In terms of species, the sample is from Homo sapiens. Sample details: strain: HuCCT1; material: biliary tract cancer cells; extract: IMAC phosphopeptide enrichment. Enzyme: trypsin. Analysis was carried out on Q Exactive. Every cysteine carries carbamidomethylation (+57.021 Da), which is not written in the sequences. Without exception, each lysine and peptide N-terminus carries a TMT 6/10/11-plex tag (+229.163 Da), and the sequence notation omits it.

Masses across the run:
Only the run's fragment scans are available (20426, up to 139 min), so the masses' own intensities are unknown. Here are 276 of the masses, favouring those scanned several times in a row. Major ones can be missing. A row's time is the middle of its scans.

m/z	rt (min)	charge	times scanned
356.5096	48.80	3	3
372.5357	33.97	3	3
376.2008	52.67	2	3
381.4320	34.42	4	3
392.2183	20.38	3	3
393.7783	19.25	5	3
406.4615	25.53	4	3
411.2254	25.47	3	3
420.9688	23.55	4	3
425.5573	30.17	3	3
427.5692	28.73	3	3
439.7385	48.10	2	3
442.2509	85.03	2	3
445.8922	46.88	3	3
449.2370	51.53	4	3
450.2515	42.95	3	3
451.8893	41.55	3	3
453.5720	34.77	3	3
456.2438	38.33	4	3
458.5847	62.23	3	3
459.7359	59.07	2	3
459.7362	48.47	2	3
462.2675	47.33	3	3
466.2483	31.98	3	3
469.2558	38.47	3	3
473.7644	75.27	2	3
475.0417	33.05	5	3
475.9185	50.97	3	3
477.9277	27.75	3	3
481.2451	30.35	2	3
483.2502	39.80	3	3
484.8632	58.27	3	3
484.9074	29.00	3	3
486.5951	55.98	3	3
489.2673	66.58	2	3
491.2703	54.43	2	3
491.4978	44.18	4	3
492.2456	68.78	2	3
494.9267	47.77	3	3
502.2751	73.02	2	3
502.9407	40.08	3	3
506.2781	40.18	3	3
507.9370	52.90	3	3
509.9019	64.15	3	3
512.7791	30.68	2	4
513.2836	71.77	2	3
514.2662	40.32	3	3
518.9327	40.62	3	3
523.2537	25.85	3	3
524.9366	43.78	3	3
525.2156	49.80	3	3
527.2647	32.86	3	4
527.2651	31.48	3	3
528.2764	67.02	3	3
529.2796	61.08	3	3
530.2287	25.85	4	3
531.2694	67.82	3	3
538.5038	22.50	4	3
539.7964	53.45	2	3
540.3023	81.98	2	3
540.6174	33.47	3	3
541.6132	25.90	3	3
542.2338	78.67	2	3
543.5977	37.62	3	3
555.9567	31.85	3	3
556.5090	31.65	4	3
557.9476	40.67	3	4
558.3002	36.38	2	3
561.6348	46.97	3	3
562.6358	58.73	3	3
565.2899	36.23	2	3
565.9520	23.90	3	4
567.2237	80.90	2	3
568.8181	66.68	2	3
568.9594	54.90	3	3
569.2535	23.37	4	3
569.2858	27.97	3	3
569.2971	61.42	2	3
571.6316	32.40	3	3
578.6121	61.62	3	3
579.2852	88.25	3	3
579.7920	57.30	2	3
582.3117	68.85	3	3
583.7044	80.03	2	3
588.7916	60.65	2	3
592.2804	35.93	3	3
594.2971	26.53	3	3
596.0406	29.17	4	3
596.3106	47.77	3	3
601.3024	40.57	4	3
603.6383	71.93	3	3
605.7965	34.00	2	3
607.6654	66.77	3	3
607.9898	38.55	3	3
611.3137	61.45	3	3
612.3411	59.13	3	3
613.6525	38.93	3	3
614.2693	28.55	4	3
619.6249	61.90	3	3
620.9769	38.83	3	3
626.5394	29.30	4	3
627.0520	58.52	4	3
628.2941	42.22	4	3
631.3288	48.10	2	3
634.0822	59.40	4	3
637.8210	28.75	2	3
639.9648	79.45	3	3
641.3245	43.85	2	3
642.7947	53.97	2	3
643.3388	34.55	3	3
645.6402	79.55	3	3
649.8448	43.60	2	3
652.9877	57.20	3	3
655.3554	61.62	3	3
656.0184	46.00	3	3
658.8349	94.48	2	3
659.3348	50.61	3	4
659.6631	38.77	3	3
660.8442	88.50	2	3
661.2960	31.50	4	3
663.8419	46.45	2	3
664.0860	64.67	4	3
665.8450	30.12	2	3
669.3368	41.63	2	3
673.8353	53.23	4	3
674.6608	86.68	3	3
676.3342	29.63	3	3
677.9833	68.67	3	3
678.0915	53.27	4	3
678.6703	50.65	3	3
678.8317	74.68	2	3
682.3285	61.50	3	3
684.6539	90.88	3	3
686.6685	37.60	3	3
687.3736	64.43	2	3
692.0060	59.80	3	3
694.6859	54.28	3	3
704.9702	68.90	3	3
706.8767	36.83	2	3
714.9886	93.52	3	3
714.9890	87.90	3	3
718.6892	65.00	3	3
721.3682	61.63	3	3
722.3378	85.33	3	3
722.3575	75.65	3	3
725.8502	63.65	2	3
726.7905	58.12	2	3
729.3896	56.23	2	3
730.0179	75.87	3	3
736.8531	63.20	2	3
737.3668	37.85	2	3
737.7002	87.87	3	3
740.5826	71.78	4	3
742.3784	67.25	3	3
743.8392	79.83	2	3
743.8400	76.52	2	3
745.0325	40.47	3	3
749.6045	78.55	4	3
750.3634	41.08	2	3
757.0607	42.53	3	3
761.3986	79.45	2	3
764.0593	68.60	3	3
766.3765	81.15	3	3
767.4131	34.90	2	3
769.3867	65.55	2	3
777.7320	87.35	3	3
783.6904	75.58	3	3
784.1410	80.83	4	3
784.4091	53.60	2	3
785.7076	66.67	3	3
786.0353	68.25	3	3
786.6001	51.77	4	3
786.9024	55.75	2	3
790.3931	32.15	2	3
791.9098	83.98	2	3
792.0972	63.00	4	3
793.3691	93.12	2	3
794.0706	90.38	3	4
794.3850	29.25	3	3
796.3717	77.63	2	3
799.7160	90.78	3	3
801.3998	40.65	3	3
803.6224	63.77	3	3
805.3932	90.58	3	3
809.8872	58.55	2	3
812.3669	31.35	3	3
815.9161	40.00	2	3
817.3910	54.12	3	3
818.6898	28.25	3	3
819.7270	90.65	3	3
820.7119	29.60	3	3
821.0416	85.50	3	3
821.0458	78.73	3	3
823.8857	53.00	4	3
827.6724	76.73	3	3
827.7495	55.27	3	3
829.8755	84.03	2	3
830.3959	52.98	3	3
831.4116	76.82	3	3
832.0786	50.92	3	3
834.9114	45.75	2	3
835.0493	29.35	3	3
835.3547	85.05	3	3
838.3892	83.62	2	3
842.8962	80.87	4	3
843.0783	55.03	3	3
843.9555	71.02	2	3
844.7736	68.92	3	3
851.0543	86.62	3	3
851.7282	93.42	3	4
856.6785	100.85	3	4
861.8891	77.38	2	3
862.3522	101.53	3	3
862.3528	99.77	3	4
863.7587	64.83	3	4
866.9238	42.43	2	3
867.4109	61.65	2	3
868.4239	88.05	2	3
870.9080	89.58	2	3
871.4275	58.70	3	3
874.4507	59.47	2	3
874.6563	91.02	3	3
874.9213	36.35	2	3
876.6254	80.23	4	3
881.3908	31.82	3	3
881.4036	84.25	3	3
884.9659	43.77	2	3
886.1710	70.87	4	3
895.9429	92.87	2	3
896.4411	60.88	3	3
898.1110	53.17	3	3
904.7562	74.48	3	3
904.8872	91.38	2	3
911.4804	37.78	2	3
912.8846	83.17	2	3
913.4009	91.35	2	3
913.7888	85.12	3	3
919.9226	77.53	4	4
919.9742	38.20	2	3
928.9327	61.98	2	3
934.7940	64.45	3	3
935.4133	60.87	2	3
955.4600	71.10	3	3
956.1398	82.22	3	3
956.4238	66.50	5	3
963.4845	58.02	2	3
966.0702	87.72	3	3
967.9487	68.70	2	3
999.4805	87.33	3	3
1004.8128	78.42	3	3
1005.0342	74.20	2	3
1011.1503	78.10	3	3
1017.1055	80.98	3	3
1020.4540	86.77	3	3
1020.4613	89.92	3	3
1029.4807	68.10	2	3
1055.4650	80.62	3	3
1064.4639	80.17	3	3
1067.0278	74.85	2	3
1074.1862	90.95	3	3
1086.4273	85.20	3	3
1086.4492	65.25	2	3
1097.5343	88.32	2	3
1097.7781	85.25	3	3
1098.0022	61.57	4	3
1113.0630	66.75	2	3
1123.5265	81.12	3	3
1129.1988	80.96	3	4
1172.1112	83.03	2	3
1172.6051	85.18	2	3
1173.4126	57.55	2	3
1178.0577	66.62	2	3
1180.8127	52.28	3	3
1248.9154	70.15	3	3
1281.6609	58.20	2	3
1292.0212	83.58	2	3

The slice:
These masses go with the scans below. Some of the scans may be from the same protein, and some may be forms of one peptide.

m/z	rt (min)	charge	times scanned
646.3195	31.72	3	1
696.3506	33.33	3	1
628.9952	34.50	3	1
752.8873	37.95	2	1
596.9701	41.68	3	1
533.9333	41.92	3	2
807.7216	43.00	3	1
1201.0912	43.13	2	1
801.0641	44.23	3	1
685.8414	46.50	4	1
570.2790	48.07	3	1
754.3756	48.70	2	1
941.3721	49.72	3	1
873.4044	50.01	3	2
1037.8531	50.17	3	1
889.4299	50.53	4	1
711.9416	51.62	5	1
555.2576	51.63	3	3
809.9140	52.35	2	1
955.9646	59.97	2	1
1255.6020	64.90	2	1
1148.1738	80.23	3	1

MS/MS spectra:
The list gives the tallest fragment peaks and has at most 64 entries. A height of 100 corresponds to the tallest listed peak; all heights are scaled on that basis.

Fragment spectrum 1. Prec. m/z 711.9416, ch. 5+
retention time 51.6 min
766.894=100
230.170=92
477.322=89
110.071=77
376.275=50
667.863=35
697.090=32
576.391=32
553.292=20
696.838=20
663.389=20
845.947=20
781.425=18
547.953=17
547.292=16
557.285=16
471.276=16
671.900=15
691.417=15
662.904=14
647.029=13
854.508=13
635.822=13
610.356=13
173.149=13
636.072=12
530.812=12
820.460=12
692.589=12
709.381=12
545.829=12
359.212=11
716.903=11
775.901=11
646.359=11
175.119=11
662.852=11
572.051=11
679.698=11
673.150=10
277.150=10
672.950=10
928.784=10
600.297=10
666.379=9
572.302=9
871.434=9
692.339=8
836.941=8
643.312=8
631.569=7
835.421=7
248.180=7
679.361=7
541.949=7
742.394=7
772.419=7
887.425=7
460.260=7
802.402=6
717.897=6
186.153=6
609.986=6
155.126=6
Candidate: ETSVSKEDT[+79.9663]DHEEKAS[+79.9663]NEDVTK with an M+1 precursor
Conf.: 0.90
Also possible: none found
Source protein: PC4 and SFRS1-interacting protein (PSIP1, O75475)
Fragment matches: 766.894 b10-H3PO4++, 230.170 tag ion, 477.322 y2, 110.071 immonium H, 376.275 y1, 667.863 b8++, 576.391 y3, 547.292 b3, 691.417 y4, 820.460 y5, 709.381 b9-H3PO4++, 545.829 b6++, 359.212 b1, 646.359 b4, 835.421 b11-H3PO4++, 460.260 b2

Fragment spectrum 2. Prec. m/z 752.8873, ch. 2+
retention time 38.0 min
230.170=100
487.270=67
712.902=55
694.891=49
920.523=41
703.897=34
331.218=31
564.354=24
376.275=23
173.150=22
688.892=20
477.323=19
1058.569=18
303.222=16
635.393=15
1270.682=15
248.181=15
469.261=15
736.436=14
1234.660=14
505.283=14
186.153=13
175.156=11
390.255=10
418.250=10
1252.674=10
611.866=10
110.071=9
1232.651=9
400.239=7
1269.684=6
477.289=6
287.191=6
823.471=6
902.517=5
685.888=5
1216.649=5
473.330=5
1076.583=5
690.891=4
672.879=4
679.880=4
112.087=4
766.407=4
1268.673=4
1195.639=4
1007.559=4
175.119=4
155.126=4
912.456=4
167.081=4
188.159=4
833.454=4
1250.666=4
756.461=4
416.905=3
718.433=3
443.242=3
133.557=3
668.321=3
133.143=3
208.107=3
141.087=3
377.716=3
Candidate: TSS[+79.9663]PSTASTK
Conf.: 0.90
Also possible: TS[+79.9663]SPSTASTK (prob. 0.05)
Same sequence; the site is what is uncertain.
Source protein: Adenomatous polyposis coli protein (APC, P25054)
Fragment matches for the leading candidate: 230.170 tag ion, 487.270 b3-H3PO4, 920.523 y7, 703.897 parent-H3PO4++, 331.218 b1, 564.354 y3, 376.275 y1, 477.323 y2, 303.222 a1, 635.393 y4, 736.436 y5, 390.255 a2, 418.250 b2, 400.239 b2-H2O, 823.471 y6, 902.517 y7-H2O, 1076.583 y9-H3PO4, 718.433 y5-H2O

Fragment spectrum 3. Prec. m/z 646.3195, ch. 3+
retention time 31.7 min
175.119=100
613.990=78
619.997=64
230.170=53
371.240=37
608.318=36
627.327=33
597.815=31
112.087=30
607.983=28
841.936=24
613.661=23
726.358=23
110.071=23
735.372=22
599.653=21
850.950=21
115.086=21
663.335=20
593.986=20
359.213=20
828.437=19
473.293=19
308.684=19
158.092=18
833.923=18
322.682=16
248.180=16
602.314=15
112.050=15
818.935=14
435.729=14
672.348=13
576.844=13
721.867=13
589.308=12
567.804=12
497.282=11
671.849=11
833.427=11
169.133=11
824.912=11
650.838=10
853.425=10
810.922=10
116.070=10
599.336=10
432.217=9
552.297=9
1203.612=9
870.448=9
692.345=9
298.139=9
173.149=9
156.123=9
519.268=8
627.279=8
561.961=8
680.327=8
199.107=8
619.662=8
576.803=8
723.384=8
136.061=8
Candidate: EREPEAASSRGS[+79.9663]PVR
Conf.: 0.90
Also possible: none found
Source protein: Ubiquitin carboxyl-terminal hydrolase 39 (USP39, Q53GS9)
Fragment matches: 175.119 y1, 230.170 tag ion, 371.240 y3, 627.327 b3-NH3, 112.087 immonium R-NH3, 613.661 parent-H3PO4+++, 663.335 b10-NH3++, 359.213 b1, 158.092 y1-NH3, 322.682 b3++, 435.729 b5++, 672.348 b10++ M+1, 497.282 y5-H3PO4, 671.849 b10++, 853.425 b5-NH3, 870.448 b5, 298.139 PEA internal

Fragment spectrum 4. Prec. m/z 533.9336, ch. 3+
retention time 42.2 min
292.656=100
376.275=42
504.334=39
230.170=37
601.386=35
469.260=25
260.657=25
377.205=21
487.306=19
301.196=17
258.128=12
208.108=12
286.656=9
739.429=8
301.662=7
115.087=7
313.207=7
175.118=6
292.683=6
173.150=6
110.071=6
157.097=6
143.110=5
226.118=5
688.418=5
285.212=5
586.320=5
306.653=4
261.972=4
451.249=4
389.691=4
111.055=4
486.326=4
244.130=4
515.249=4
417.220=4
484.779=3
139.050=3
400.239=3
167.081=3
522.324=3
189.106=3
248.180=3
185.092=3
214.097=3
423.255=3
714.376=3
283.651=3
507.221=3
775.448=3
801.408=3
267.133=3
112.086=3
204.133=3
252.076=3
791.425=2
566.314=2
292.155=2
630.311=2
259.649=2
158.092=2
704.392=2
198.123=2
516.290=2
Candidate: M[+15.9949]SS[+79.9663]PPSSPQK
Conf.: 0.85
Also possible: M[+15.9949]S[+79.9663]SPPSSPQK (prob. 0.15)
Same sequence; the site is what is uncertain.
Source protein: Fibronectin type-III domain-containing protein 3A (FNDC3A, Q9Y2H6)
Fragment matches for the leading candidate: 376.275 y1, 504.334 y2, 230.170 tag ion, 601.386 y3, 377.205 b1, 487.306 y2-NH3, 301.196 y3++, 292.683 y3-NH3++, 688.418 y4, 486.326 y2-H2O, 400.239 b2-CH4SO, 775.448 y5, 630.311 b4-H3PO4

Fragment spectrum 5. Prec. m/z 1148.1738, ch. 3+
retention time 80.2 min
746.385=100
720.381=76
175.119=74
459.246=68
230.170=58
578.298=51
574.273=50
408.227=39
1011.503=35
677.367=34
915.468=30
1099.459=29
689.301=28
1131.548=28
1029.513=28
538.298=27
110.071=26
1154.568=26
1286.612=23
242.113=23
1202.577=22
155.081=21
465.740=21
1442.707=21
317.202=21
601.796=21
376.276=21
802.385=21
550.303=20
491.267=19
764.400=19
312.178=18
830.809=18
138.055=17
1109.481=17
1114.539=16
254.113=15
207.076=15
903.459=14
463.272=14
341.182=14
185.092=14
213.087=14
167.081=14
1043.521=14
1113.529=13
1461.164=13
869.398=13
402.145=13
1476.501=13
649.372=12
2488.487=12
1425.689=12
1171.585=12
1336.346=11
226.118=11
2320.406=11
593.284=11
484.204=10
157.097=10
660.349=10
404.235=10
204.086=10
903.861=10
Candidate: SSSSVSPS[+79.9663]SNAPGSCSPDGVDQQLLDDFHR
Conf.: 0.55
Also possible: SSSSVS[+79.9663]PSSNAPGSCSPDGVDQQLLDDFHR (prob. 0.25); SSSSVSPSS[+79.9663]NAPGSCSPDGVDQQLLDDFHR (prob. 0.15)
Same sequence; the site is what is uncertain.
Source protein: Tyrosine-protein phosphatase non-receptor type 3 (PTPN3, P26045)
Fragment matches for the leading candidate: 746.385 b6-H2O, 175.119 y1, 459.246 y3, 230.170 tag ion, 578.298 b4, 574.273 y4, 677.367 b5, 915.468 y7, 689.301 y5, 1131.548 b10-H3PO4, 110.071 immonium H, 1154.568 y9-NH3, 1286.612 y10, 242.113 PGS internal, 1202.577 b11-H3PO4, 155.081 PG internal, 1442.707 y12, 317.202 b1, 802.385 y6, 550.303 a4, 491.267 b3, 764.400 b6, 312.178 y2, 463.272 a3, 185.092 SP internal, 213.087 PD internal, 167.081 SP-H2O internal, 1043.521 y8, 402.145 PGSC internal, 649.372 a5, 1171.585 y9, 226.118 APG internal, 484.204 PDGVD internal, 157.097 GV internal, 404.235 b2

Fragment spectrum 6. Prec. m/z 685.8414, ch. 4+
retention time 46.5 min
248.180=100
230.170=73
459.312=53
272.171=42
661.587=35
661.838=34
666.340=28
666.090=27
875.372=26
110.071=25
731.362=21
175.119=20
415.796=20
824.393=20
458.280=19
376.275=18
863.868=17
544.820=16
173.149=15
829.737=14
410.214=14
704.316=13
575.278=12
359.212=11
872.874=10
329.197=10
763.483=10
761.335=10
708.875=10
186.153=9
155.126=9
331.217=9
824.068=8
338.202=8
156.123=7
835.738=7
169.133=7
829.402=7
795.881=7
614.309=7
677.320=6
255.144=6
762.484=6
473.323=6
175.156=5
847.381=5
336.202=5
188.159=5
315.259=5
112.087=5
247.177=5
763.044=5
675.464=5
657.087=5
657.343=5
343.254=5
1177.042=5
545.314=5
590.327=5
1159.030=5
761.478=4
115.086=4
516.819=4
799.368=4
Candidate: no confident match

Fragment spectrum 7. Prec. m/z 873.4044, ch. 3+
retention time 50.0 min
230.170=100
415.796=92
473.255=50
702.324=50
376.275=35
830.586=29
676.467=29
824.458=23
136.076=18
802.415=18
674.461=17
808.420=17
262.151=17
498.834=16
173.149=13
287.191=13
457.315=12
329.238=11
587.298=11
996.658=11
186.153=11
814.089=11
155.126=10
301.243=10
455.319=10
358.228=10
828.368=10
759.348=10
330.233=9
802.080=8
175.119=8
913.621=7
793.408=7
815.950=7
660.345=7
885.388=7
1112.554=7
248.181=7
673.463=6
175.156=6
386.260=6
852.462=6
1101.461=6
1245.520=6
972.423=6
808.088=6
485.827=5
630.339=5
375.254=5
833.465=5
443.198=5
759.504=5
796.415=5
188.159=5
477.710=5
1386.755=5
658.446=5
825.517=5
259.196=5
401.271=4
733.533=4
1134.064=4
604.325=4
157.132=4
Candidate: GADNDGS[+79.9663]GSESGYTT[+79.9663]PKK
Conf.: 0.70
Also possible: GADNDGSGS[+79.9663]ESGYTT[+79.9663]PKK (prob. 0.10); GADNDGSGSESGYT[+79.9663]T[+79.9663]PKK (prob. 0.05); GADNDGSGSES[+79.9663]GYTT[+79.9663]PKK (prob. 0.05)
Same sequence; the site is what is uncertain.
Source protein: FMR1-interacting protein NUFIP2 (NUFIP2, Q7Z417)
Fragment matches for the leading candidate: 230.170 tag ion, 415.796 y3++, 473.255 b3, 702.324 b5, 376.275 y1, 830.586 y3, 136.076 immonium Y, 287.191 b1, 457.315 y4-H3PO4++, 587.298 b4, 455.319 PK internal, 358.228 b2, 828.368 b7-H3PO4, 759.348 b6, 330.233 a2, 913.621 y4-H3PO4, 885.388 b8-H3PO4, 1101.461 b10-H3PO4, 1245.520 b12-H3PO4, 972.423 b9-H3PO4, 259.196 a1, 733.533 y2

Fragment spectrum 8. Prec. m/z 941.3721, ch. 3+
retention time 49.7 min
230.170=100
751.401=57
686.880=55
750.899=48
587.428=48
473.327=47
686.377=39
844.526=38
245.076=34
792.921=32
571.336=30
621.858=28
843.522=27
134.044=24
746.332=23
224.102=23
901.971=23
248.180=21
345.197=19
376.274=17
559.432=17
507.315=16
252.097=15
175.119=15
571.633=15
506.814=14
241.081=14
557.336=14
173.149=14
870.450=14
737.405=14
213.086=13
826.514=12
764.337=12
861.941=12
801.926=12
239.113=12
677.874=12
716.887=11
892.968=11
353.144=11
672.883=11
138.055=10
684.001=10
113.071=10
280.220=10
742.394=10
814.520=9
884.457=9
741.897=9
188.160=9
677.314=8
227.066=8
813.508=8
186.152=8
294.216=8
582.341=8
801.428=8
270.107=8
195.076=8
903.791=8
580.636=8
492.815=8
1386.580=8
Candidate: KPAQEETEETS[+79.9663]S[+79.9663]QES[+79.9663]AEED
Conf.: 0.50
Also possible: KPAQEETEET[+79.9663]SS[+79.9663]QES[+79.9663]AEED (prob. 0.05)
Same sequence; the site is what is uncertain.
Source protein: High mobility group protein HMGI-C (HMGA2, P52926), if the peptide is right
Fragment matches for the leading candidate: 230.170 tag ion, 751.401 b9++ M+1, 686.880 b8++ M+1, 750.899 b9++, 587.428 b1, 686.377 b8++, 245.076 y2-H2O, 792.921 b10-NH3++, 571.336 b6++, 621.858 b7++, 134.044 y1, 559.432 a1, 507.315 b5++ M+1, 506.814 b5++, 801.926 b10++ M+1, 677.874 b8-NH3++, 742.394 b9-NH3++, 741.897 b9-H2O++, 294.216 b1++, 801.428 b10++

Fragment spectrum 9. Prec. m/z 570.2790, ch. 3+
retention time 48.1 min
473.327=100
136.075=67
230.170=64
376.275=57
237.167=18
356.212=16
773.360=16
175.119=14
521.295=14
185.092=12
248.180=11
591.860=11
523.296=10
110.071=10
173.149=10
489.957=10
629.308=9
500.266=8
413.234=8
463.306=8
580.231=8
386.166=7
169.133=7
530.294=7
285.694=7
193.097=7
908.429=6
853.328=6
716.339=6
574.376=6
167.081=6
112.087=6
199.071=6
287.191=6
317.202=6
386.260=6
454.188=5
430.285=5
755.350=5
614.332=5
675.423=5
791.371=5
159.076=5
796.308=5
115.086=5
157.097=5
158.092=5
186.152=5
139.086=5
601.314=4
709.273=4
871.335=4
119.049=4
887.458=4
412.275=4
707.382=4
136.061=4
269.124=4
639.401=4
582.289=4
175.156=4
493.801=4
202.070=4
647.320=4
Candidate: GS[+79.9663]GSESGYTTPK
Conf.: 0.99
Also possible: none found
Source protein: FMR1-interacting protein NUFIP2 (NUFIP2, Q7Z417)
Fragment matches: 473.327 y2, 136.075 immonium Y, 230.170 tag ion, 376.275 y1, 237.167 y2++, 356.212 b2-H3PO4, 773.360 b7-H3PO4, 629.308 b5-H3PO4, 500.266 b4-H3PO4, 413.234 b3-H3PO4, 580.231 b4-H2O, 853.328 b7-H2O, 716.339 b6-H3PO4, 574.376 y3, 287.191 b1, 454.188 b2, 675.423 y4, 796.308 b6-H2O, 709.273 b5-H2O, 871.335 b7

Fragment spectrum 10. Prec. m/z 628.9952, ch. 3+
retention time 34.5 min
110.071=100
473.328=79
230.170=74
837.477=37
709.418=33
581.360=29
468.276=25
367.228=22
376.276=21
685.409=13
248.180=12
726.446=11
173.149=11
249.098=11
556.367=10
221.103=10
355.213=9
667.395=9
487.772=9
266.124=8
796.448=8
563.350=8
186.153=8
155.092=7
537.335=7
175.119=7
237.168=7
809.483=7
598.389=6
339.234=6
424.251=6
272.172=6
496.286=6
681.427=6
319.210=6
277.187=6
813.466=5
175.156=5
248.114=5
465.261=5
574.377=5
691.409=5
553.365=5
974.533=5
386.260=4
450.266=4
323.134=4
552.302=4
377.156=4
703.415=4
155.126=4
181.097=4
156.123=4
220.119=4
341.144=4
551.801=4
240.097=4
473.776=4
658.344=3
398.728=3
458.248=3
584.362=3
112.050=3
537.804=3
Candidate: HTLQQHQET[+79.9663]PK
Conf.: 0.99
Also possible: none found
Source protein: FMR1-interacting protein NUFIP2 (NUFIP2, Q7Z417)
Fragment matches: 110.071 immonium H, 473.328 y2, 230.170 tag ion, 837.477 b5, 709.418 b4, 581.360 b3, 468.276 b2, 367.228 b1, 376.276 y1, 685.409 y4-H3PO4, 556.367 y3-H3PO4, 355.213 b4++, 487.772 b6++, 266.124 QH internal, 563.350 b3-H2O, 237.168 y2++, 809.483 a5, 339.234 a1, 681.427 a4, 813.466 y5-H3PO4, 691.409 b4-H2O, 553.365 a3, 974.533 b6, 450.266 b2-H2O, 552.302 b7++ M+1, 551.801 b7++

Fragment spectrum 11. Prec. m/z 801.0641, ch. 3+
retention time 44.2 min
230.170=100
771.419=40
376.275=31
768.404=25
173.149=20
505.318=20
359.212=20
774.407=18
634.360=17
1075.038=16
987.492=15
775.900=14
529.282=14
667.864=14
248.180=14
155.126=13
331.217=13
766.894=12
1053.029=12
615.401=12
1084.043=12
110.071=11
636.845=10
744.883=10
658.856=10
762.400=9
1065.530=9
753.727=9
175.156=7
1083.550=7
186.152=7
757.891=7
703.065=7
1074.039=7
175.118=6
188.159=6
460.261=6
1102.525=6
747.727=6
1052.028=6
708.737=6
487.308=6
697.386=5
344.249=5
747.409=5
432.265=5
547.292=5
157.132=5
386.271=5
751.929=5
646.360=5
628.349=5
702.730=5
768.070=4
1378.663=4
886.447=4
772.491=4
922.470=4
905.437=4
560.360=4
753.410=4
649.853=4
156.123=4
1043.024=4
Candidate: ETSVS[+79.9663]KEDTDHEEK
Conf.: 0.98
Also possible: none found
Source protein: PC4 and SFRS1-interacting protein (PSIP1, O75475)
Fragment matches: 230.170 tag ion, 771.419 y4, 376.275 y1, 768.404 parent-H3PO4+++, 505.318 y2, 359.212 b1, 634.360 y3, 987.492 y6, 529.282 b3-H2O, 331.217 a1, 766.894 b10-H3PO4++, 110.071 immonium H, 658.856 b8-H3PO4++, 460.261 b2, 1102.525 y7, 487.308 y2-H2O, 432.265 a2, 547.292 b3, 646.360 b4, 628.349 b4-H2O, 886.447 y5, 922.470 y12-H3PO4++, 753.410 y4-H2O

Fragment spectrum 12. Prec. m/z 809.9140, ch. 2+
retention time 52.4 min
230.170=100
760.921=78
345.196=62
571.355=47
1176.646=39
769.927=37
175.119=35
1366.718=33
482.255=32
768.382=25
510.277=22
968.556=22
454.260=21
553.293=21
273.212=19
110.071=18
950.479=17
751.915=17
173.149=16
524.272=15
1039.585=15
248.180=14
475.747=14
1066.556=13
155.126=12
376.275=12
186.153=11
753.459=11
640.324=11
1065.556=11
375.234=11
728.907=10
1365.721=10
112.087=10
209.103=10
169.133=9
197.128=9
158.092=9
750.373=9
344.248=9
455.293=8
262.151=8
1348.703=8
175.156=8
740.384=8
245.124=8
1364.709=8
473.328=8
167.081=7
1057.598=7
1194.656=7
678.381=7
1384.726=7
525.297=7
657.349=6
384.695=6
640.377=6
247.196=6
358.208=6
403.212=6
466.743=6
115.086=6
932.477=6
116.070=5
Candidate: DHASQLS[+79.9663]PVLSR
Conf.: 0.99
Also possible: none found
Source protein: Zinc finger CCCH domain-containing protein 3 (ZC3H3, Q8IXZ2)
Fragment matches: 230.170 tag ion, 760.921 parent-H3PO4++, 345.196 b1, 571.355 y5, 1176.646 y11-H3PO4, 175.119 y1, 482.255 b2, 768.382 b5, 968.556 y9-H3PO4, 454.260 a2, 553.293 b3, 110.071 immonium H, 950.479 b7-H3PO4, 524.272 b8-H3PO4++, 1039.585 y10-H3PO4, 475.747 b7-H3PO4++, 753.459 y7-H3PO4, 640.324 b4, 375.234 y3, 112.087 immonium R-NH3, 209.103 HA internal, 169.133 PV-CO internal, 197.128 PV internal, 158.092 y1-NH3, 750.373 b5-H2O, 262.151 y2, 740.384 a5, 245.124 y2-NH3, 525.297 a3, 640.377 y6-H3PO4, 358.208 y3-NH3

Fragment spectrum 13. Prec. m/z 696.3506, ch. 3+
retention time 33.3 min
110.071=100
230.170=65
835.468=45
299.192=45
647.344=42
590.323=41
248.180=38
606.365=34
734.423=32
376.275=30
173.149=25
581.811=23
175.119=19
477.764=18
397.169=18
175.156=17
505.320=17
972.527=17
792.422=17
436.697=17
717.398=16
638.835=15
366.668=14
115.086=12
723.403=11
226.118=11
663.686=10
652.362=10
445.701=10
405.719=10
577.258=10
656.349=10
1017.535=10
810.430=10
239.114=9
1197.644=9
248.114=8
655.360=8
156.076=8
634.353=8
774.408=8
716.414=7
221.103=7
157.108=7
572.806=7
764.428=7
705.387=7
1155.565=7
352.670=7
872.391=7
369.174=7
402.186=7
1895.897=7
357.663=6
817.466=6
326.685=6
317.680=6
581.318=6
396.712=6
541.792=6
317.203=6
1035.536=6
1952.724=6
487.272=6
Candidate: S[+79.9663]PTHASPQHTQTEK
Conf.: 0.99
Also possible: none found
Source protein: Bridge-like lipid transfer protein family member 3B (BLTP3B, A0JNW5)
Fragment matches: 110.071 immonium H, 230.170 tag ion, 835.468 y5, 590.323 y8-H2O++, 606.365 y3, 734.423 y4, 376.275 y1, 477.764 y6-H2O++, 397.169 b1, 505.320 y2, 972.527 y6, 792.422 b6-H3PO4, 436.697 b6-H2O++, 717.398 y4-NH3, 366.668 b4++, 226.118 PQ internal, 663.686 parent-H3PO4+++, 445.701 b6++, 577.258 b3-H2O, 1017.535 b8-H3PO4, 239.114 TH internal, 1197.644 y8, 634.353 b4-H3PO4, 716.414 y4-H2O, 221.103 TH-H2O internal, 705.387 b5-H3PO4, 872.391 b6-H2O, 369.174 a1, 402.186 b5++, 357.663 b4-H2O++, 817.466 y5-H2O, 317.680 b4-H3PO4++, 396.712 b6-H3PO4++, 541.792 y7-H2O++

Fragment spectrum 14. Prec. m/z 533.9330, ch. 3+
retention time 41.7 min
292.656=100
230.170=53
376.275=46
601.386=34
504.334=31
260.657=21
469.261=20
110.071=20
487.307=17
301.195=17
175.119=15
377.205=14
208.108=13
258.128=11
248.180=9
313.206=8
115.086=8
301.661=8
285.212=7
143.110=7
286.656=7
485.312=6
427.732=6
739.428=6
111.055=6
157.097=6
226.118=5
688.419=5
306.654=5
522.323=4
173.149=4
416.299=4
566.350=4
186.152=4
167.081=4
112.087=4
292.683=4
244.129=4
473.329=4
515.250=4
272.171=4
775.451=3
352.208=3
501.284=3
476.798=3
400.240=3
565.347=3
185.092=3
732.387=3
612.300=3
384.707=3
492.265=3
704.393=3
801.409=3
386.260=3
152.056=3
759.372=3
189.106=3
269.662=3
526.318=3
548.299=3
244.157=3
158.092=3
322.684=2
The same precursor as scan 4. Recurring here: that scan's b1, y1, y2, y3, y3++, y4 and y5.
Candidate: M[+15.9949]SS[+79.9663]PPSSPQK
Conf.: 0.90
Also possible: M[+15.9949]S[+79.9663]SPPSSPQK (prob. 0.10)
Same sequence; the site is what is uncertain.
Source protein: Fibronectin type-III domain-containing protein 3A (FNDC3A, Q9Y2H6)
Fragment matches for the leading candidate: 230.170 tag ion, 376.275 y1, 601.386 y3, 504.334 y2, 487.307 y2-NH3, 301.195 y3++, 377.205 b1, 688.419 y4, 292.683 y3-NH3++, 775.451 y5, 400.240 b2-CH4SO, 612.300 y9++, 244.157 y2-NH3++

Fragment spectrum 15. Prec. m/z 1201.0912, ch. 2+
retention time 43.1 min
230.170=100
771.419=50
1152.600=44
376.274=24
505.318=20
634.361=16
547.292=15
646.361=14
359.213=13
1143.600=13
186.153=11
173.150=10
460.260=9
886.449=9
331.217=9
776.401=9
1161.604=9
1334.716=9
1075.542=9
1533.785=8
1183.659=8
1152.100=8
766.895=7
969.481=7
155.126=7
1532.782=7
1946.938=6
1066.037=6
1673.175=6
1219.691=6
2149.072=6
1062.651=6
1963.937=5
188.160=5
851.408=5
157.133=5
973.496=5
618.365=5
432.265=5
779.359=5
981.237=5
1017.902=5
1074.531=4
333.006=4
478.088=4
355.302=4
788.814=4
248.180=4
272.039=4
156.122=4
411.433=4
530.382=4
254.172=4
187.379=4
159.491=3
The same neutral mass as scan 11, in a different charge state. A modification may sit on another residue here, which would move the fragments between the two sites. The peaks in common include that scan's b2, b3, b4, y1, y2, y3, y4 and y5.
Candidate: ETSVSKEDT[+79.9663]DHEEK
Conf.: 0.99
Also possible: none found
Source protein: PC4 and SFRS1-interacting protein (PSIP1, O75475)
Fragment matches: 230.170 tag ion, 771.419 y4, 376.274 y1, 505.318 y2, 634.361 y3, 547.292 b3, 646.361 b4, 359.213 b1, 460.260 b2, 886.449 y5, 331.217 a1, 1334.716 b8, 1533.785 b10-H3PO4 M+1, 1152.100 parent-H3PO4++, 766.895 b10-H3PO4++, 969.481 y6-H3PO4, 1532.782 b10-H3PO4, 1219.691 b7, 618.365 a4, 432.265 a2

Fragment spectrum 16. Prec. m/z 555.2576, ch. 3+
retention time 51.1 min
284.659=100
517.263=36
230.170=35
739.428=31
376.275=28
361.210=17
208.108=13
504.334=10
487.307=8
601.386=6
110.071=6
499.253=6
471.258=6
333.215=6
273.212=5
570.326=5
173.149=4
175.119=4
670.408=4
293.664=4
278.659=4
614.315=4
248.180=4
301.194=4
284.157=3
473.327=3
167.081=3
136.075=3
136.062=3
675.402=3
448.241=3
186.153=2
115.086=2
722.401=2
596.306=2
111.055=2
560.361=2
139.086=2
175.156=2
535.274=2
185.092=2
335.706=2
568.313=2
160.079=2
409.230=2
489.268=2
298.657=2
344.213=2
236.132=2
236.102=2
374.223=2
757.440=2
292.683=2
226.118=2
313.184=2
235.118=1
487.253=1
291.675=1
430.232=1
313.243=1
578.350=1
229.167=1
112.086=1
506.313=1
Compared with scan 4, the neutral mass is about 63.97 Da heavier. Recurring here: scan 4's y1, y2, y3 and y3++.
Candidate: MSS[+79.9663]PPSS[+79.9663]PQK
Conf.: 0.85
Also possible: MSSPPS[+79.9663]S[+79.9663]PQK (prob. 0.10)
Same sequence; the site is what is uncertain.
Source protein: Fibronectin type-III domain-containing protein 3A (FNDC3A, Q9Y2H6)
Fragment matches for the leading candidate: 517.263 b3-H3PO4, 230.170 tag ion, 376.275 y1, 361.210 b1, 504.334 y2, 487.307 y2-NH3, 601.386 y3, 333.215 a1, 670.408 y4-H3PO4, 614.315 b4-H3PO4, 301.194 y3++, 448.241 b2, 335.706 y4-H3PO4++, 757.440 y5-H3PO4, 292.683 y3-NH3++, 430.232 b2-H2O

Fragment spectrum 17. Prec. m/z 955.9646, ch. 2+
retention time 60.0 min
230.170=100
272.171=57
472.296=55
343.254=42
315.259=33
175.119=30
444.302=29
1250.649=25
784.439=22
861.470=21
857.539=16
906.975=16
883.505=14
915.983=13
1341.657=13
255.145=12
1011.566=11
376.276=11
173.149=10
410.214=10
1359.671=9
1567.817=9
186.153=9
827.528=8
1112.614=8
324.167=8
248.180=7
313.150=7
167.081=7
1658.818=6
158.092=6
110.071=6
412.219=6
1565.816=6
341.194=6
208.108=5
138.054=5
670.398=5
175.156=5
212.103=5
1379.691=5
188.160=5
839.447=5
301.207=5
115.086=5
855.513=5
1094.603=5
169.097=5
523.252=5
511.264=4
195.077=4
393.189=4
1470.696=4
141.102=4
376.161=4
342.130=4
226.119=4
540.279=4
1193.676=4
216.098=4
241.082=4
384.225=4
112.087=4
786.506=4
Candidate: LEPTNVQTVTCS[+79.9663]PR
Conf.: 0.98
Also possible: none found
Source protein: Cell division control protein 6 homolog (CDC6, Q99741)
Fragment matches: 230.170 tag ion, 272.171 y2, 472.296 b2, 343.254 b1, 315.259 a1, 175.119 y1, 444.302 a2, 784.439 b5, 906.975 parent-H3PO4++, 883.505 b6, 1341.657 y12-H3PO4, 255.145 y2-NH3, 1011.566 b7, 1112.614 b8, 313.150 PTN internal, 158.092 y1-NH3, 412.219 PTNV internal, 341.194 y3-H3PO4, 670.398 b4, 855.513 a6, 1094.603 b8-H2O, 1470.696 y13-H3PO4, 540.279 PTNVQ internal, 1193.676 b9-H2O, 216.098 TN internal, 112.087 immonium R-NH3

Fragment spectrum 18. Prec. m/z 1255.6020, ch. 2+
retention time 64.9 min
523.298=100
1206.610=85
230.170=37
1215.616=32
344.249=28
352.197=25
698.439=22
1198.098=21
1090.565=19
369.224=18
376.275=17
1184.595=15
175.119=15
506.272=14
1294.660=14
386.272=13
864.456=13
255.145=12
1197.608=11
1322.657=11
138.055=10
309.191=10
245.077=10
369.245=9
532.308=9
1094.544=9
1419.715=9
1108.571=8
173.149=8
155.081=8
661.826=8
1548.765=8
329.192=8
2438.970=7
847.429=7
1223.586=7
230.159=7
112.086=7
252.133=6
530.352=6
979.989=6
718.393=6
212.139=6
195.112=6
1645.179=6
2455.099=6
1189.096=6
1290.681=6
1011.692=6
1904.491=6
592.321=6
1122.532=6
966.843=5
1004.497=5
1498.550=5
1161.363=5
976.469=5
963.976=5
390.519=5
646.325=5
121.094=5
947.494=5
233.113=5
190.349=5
Candidate: RYWEEETVPTTAGAS[+79.9663]PGPPR
Conf.: 0.95
Also possible: none found
Source protein: WD repeat-containing protein 46 (WDR46, O15213)
Fragment matches: 523.298 y5, 1206.610 parent-H3PO4++, 230.170 tag ion, 352.197 y3-NH3, 1090.565 y12-H3PO4, 369.224 y3, 175.119 y1, 506.272 y5-NH3, 1294.660 a8, 386.272 b1, 864.456 b4, 255.145 y2-NH3, 1322.657 b8, 532.308 b2-NH3, 1094.544 a6, 1419.715 b9, 155.081 PG internal, 1548.765 y16-H3PO4, 847.429 b4-NH3, 1223.586 b7, 112.086 immonium R-NH3, 252.133 PGP internal, 718.393 b3-NH3, 195.112 PP internal, 1290.681 y14-H3PO4, 592.321 y6-H3PO4, 1122.532 b6, 976.469 b5-NH3

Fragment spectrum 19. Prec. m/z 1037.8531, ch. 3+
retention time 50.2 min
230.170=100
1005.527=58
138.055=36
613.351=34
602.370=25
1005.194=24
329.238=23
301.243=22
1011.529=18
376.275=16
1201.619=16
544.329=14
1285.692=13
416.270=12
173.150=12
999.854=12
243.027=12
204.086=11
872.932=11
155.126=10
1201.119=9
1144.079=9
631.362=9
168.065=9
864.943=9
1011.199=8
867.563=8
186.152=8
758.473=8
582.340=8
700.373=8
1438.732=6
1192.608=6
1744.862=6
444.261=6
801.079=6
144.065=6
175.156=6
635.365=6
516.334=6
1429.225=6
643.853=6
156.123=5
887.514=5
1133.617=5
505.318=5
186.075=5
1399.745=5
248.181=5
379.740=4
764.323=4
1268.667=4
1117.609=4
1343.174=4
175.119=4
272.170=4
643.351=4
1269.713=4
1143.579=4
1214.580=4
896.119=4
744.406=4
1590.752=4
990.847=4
Candidate: VSQSPS[+79.9663]KDSEENPATEERPEK
Conf.: 0.50
Also possible: VSQS[+79.9663]PSKDSEENPATEERPEK (prob. 0.45)
Same sequence; the site is what is uncertain.
Source protein: Syntaxin-18 (STX18, Q9P2W9)
Fragment matches for the leading candidate: 230.170 tag ion, 1005.527 parent-H3PO4+++ M+1, 613.351 b4-H2O, 602.370 y3, 1005.194 parent-H3PO4+++, 329.238 b1, 301.243 a1, 376.275 y1, 544.329 b3, 1285.692 y9, 416.270 b2, 872.932 y13++, 1144.079 y16-H3PO4++ M+1, 631.362 b4, 864.943 b12-H3PO4++, 758.473 y4, 700.373 y10++, 1744.862 y13, 444.261 y5++, 635.365 b8-H3PO4++, 516.334 a3, 643.853 y9++ M+1, 887.514 y5, 505.318 y2, 1399.745 y10, 379.740 y4++, 1268.667 y9-NH3, 1117.609 y7, 1343.174 y20-H3PO4++, 643.351 y9++, 1269.713 b8-H3PO4, 1143.579 y16-H3PO4++

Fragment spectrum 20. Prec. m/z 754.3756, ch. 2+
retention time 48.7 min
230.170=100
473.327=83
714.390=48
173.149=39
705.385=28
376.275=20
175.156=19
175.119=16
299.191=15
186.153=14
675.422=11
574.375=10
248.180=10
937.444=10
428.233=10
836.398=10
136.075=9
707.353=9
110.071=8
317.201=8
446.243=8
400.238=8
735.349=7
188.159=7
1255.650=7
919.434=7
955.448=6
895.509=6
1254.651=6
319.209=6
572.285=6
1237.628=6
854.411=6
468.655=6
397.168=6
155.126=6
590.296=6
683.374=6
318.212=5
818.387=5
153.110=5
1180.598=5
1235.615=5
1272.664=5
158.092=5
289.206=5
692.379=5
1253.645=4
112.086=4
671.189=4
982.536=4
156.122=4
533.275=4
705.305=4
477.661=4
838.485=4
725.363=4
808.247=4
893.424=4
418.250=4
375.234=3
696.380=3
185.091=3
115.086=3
Against scan 9, the neutral mass is about 201.08 Da lighter. The peaks in common include that scan's y1, y2, y3 and y4.
Candidate: S[+79.9663]ESGYTTPK
Conf.: 0.70
Also possible: SES[+79.9663]GYTTPK (prob. 0.25)
Same sequence; the site is what is uncertain.
Source protein: FMR1-interacting protein NUFIP2 (NUFIP2, Q7Z417)
Fragment matches for the leading candidate: 230.170 tag ion, 473.327 y2, 705.385 parent-H3PO4++, 376.275 y1, 675.422 y4, 574.375 y3, 937.444 b7-H3PO4, 428.233 b2-H3PO4, 836.398 b6-H3PO4, 136.075 immonium Y, 735.349 b5-H3PO4, 895.509 y6, 572.285 b4-H3PO4, 397.168 b1, 982.536 y7, 838.485 y5

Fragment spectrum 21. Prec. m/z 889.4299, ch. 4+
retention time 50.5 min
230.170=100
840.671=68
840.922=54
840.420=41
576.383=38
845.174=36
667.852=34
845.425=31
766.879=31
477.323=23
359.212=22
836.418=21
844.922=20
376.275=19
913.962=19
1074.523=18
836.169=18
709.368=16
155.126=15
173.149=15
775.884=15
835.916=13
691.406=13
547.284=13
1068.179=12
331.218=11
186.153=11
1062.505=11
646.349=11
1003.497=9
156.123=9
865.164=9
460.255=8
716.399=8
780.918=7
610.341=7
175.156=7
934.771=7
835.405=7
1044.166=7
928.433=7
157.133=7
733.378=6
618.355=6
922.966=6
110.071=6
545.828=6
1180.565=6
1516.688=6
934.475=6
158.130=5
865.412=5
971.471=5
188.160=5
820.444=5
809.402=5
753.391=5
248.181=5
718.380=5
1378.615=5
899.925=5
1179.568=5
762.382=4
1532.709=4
Compared with scan 11, this peptide measures about 1153.52 Da heavier. Recurring here: that scan's b1, b2, b3, b4 and y1.
Candidate: ETSVSKEDT[+79.9663]DHEEKAS[+79.9663]NEDVTK
Conf.: 0.99
Also possible: none found
Source protein: PC4 and SFRS1-interacting protein (PSIP1, O75475)
Fragment matches: 576.383 y3, 667.852 b8++, 766.879 b10-H3PO4++, 477.323 y2, 359.212 b1, 376.275 y1, 913.962 y12-H3PO4++, 709.368 b9-H3PO4++, 691.406 y4, 547.284 b3, 331.218 a1, 646.349 b4, 1003.497 y7-H3PO4, 460.255 b2, 716.399 y9-H3PO4++, 780.918 y10-H3PO4++, 610.341 b7++, 835.405 b11-H3PO4++, 733.378 b5, 618.355 a4, 110.071 immonium H, 545.828 b6++, 934.475 y6, 971.471 y13-H3PO4++, 820.444 y5, 899.925 b12-H3PO4++

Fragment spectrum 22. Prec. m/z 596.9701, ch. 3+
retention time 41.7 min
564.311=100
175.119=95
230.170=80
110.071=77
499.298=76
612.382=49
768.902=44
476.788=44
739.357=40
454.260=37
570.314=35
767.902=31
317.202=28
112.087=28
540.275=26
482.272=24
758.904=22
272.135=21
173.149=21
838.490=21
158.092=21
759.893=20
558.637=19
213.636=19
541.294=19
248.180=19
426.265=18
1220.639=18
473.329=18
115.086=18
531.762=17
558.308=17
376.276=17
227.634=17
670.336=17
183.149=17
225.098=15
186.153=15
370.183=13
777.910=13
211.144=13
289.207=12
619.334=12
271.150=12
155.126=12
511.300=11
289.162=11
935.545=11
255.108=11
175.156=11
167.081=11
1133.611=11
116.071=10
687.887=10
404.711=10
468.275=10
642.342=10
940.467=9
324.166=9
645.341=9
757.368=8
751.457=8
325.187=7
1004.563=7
Candidate: SHSES[+79.9663]PSRLPINR
Conf.: 0.99
Also possible: none found
Source protein: Adenomatous polyposis coli protein (APC, P25054)
Fragment matches: 564.311 parent-H3PO4+++, 175.119 y1, 230.170 tag ion, 110.071 immonium H, 499.298 y4, 612.382 y5, 476.788 y8++, 739.357 b5-H3PO4, 454.260 b2, 317.202 b1, 112.087 immonium R-NH3, 540.275 b8-H3PO4++, 482.272 y4-NH3, 758.904 b12-H3PO4++, 272.135 y2-NH3, 838.490 y7-NH3, 158.092 y1-NH3, 541.294 b3, 426.265 a2, 227.634 b2++, 670.336 b4, 183.149 LP-CO internal, 225.098 HS internal, 370.183 b5-H3PO4++, 211.144 LP internal, 289.207 a1, 619.334 y11-H3PO4++, 271.150 b3++, 511.300 y9-H3PO4++, 289.162 y2, 935.545 y8-NH3, 468.275 y8-NH3++, 642.342 a4, 645.341 b10-H3PO4++, 751.457 y6-NH3, 325.187 PIN internal

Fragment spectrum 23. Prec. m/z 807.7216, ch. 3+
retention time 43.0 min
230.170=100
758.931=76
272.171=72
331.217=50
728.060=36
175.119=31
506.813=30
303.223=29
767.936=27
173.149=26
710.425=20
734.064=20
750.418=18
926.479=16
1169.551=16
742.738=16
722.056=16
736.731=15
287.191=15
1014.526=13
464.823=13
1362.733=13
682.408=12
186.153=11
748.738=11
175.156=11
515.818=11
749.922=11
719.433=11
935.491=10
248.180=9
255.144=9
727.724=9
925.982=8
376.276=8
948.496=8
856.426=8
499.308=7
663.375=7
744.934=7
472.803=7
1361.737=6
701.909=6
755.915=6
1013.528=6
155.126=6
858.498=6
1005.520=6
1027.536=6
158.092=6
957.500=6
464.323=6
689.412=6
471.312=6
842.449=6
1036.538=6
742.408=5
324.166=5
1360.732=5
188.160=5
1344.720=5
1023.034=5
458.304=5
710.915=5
Candidate: TPASKS[+79.9663]PSEGQTATTS[+79.9663]PR
Conf.: 0.45
Also possible: TPAS[+79.9663]KSPSEGQTATTS[+79.9663]PR (prob. 0.15); TPASKSPS[+79.9663]EGQTATTS[+79.9663]PR (prob. 0.10); TPASKS[+79.9663]PSEGQT[+79.9663]ATTSPR (prob. 0.05)
Same sequence; the site is what is uncertain.
Source protein: Adenomatous polyposis coli protein (APC, P25054), if the peptide is right
Fragment matches for the leading candidate: 230.170 tag ion, 272.171 y2, 331.217 b1, 175.119 y1, 506.813 b6-H3PO4++, 303.223 a1, 255.144 y2-NH3, 499.308 b3, 663.375 b9-H3PO4++, 755.915 b11-H3PO4++, 158.092 y1-NH3, 471.312 a3

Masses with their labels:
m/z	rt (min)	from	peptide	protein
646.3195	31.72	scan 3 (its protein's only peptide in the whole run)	EREPEAASSRGS[+79.9663]PVR	USP39 (rests on one peptide)
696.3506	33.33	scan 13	S[+79.9663]PTHASPQHTQTEK	BLTP3B
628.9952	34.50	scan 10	HTLQQHQET[+79.9663]PK	NUFIP2
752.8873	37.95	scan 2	TSS[+79.9663]PSTASTK (site uncertain)	APC
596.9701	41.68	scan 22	SHSES[+79.9663]PSRLPINR	APC
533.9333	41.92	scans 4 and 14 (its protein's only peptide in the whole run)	M[+15.9949]SS[+79.9663]PPSSPQK (site uncertain)	FNDC3A (rests on one peptide)
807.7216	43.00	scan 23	TPASKS[+79.9663]PSEGQTATTS[+79.9663]PR (only a guess)	APC, if the peptide is right
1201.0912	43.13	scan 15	ETSVSKEDT[+79.9663]DHEEK	PSIP1
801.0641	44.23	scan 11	ETSVS[+79.9663]KEDTDHEEK	PSIP1
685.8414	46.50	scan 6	unknown	-
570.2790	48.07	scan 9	GS[+79.9663]GSESGYTTPK	NUFIP2
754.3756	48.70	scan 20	S[+79.9663]ESGYTTPK (site uncertain)	NUFIP2
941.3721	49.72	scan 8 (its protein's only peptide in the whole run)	KPAQEETEETS[+79.9663]S[+79.9663]QES[+79.9663]AEED (uncertain)	HMGA2, if the peptide is right (rests on one peptide)
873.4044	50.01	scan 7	GADNDGS[+79.9663]GSESGYTT[+79.9663]PKK (site uncertain)	NUFIP2
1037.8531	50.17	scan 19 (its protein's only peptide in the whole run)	VSQSPS[+79.9663]KDSEENPATEERPEK (site uncertain)	STX18 (rests on one peptide)
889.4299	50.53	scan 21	ETSVSKEDT[+79.9663]DHEEKAS[+79.9663]NEDVTK	PSIP1
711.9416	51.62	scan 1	ETSVSKEDT[+79.9663]DHEEKAS[+79.9663]NEDVTK with an M+1 precursor	PSIP1
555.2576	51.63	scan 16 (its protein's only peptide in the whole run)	MSS[+79.9663]PPSS[+79.9663]PQK (site uncertain)	FNDC3A (rests on one peptide)
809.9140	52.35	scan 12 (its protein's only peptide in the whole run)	DHASQLS[+79.9663]PVLSR	ZC3H3 (rests on one peptide)
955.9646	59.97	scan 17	LEPTNVQTVTCS[+79.9663]PR	CDC6
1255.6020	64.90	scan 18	RYWEEETVPTTAGAS[+79.9663]PGPPR	WDR46
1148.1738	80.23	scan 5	SSSSVSPS[+79.9663]SNAPGSCSPDGVDQQLLDDFHR (site uncertain)	PTPN3

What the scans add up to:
- Scans 1, 11, 15 and 21: 2 peptides of PC4 and SFRS1-interacting protein (PSIP1, O75475). These scans cover residues 114-135 of its 530 residues.
- Scans 2 and 22: 2 peptides of Adenomatous polyposis coli protein (APC, P25054). These scans cover residues 2348-2357 and 2531-2543 of its 2843 residues. Scan 23 may belong here too.
- Scans 7, 9, 10 and 20: 4 peptides of FMR1-interacting protein NUFIP2 (NUFIP2, Q7Z417). These scans cover residues 79-89 and 206-223 of its 695 residues.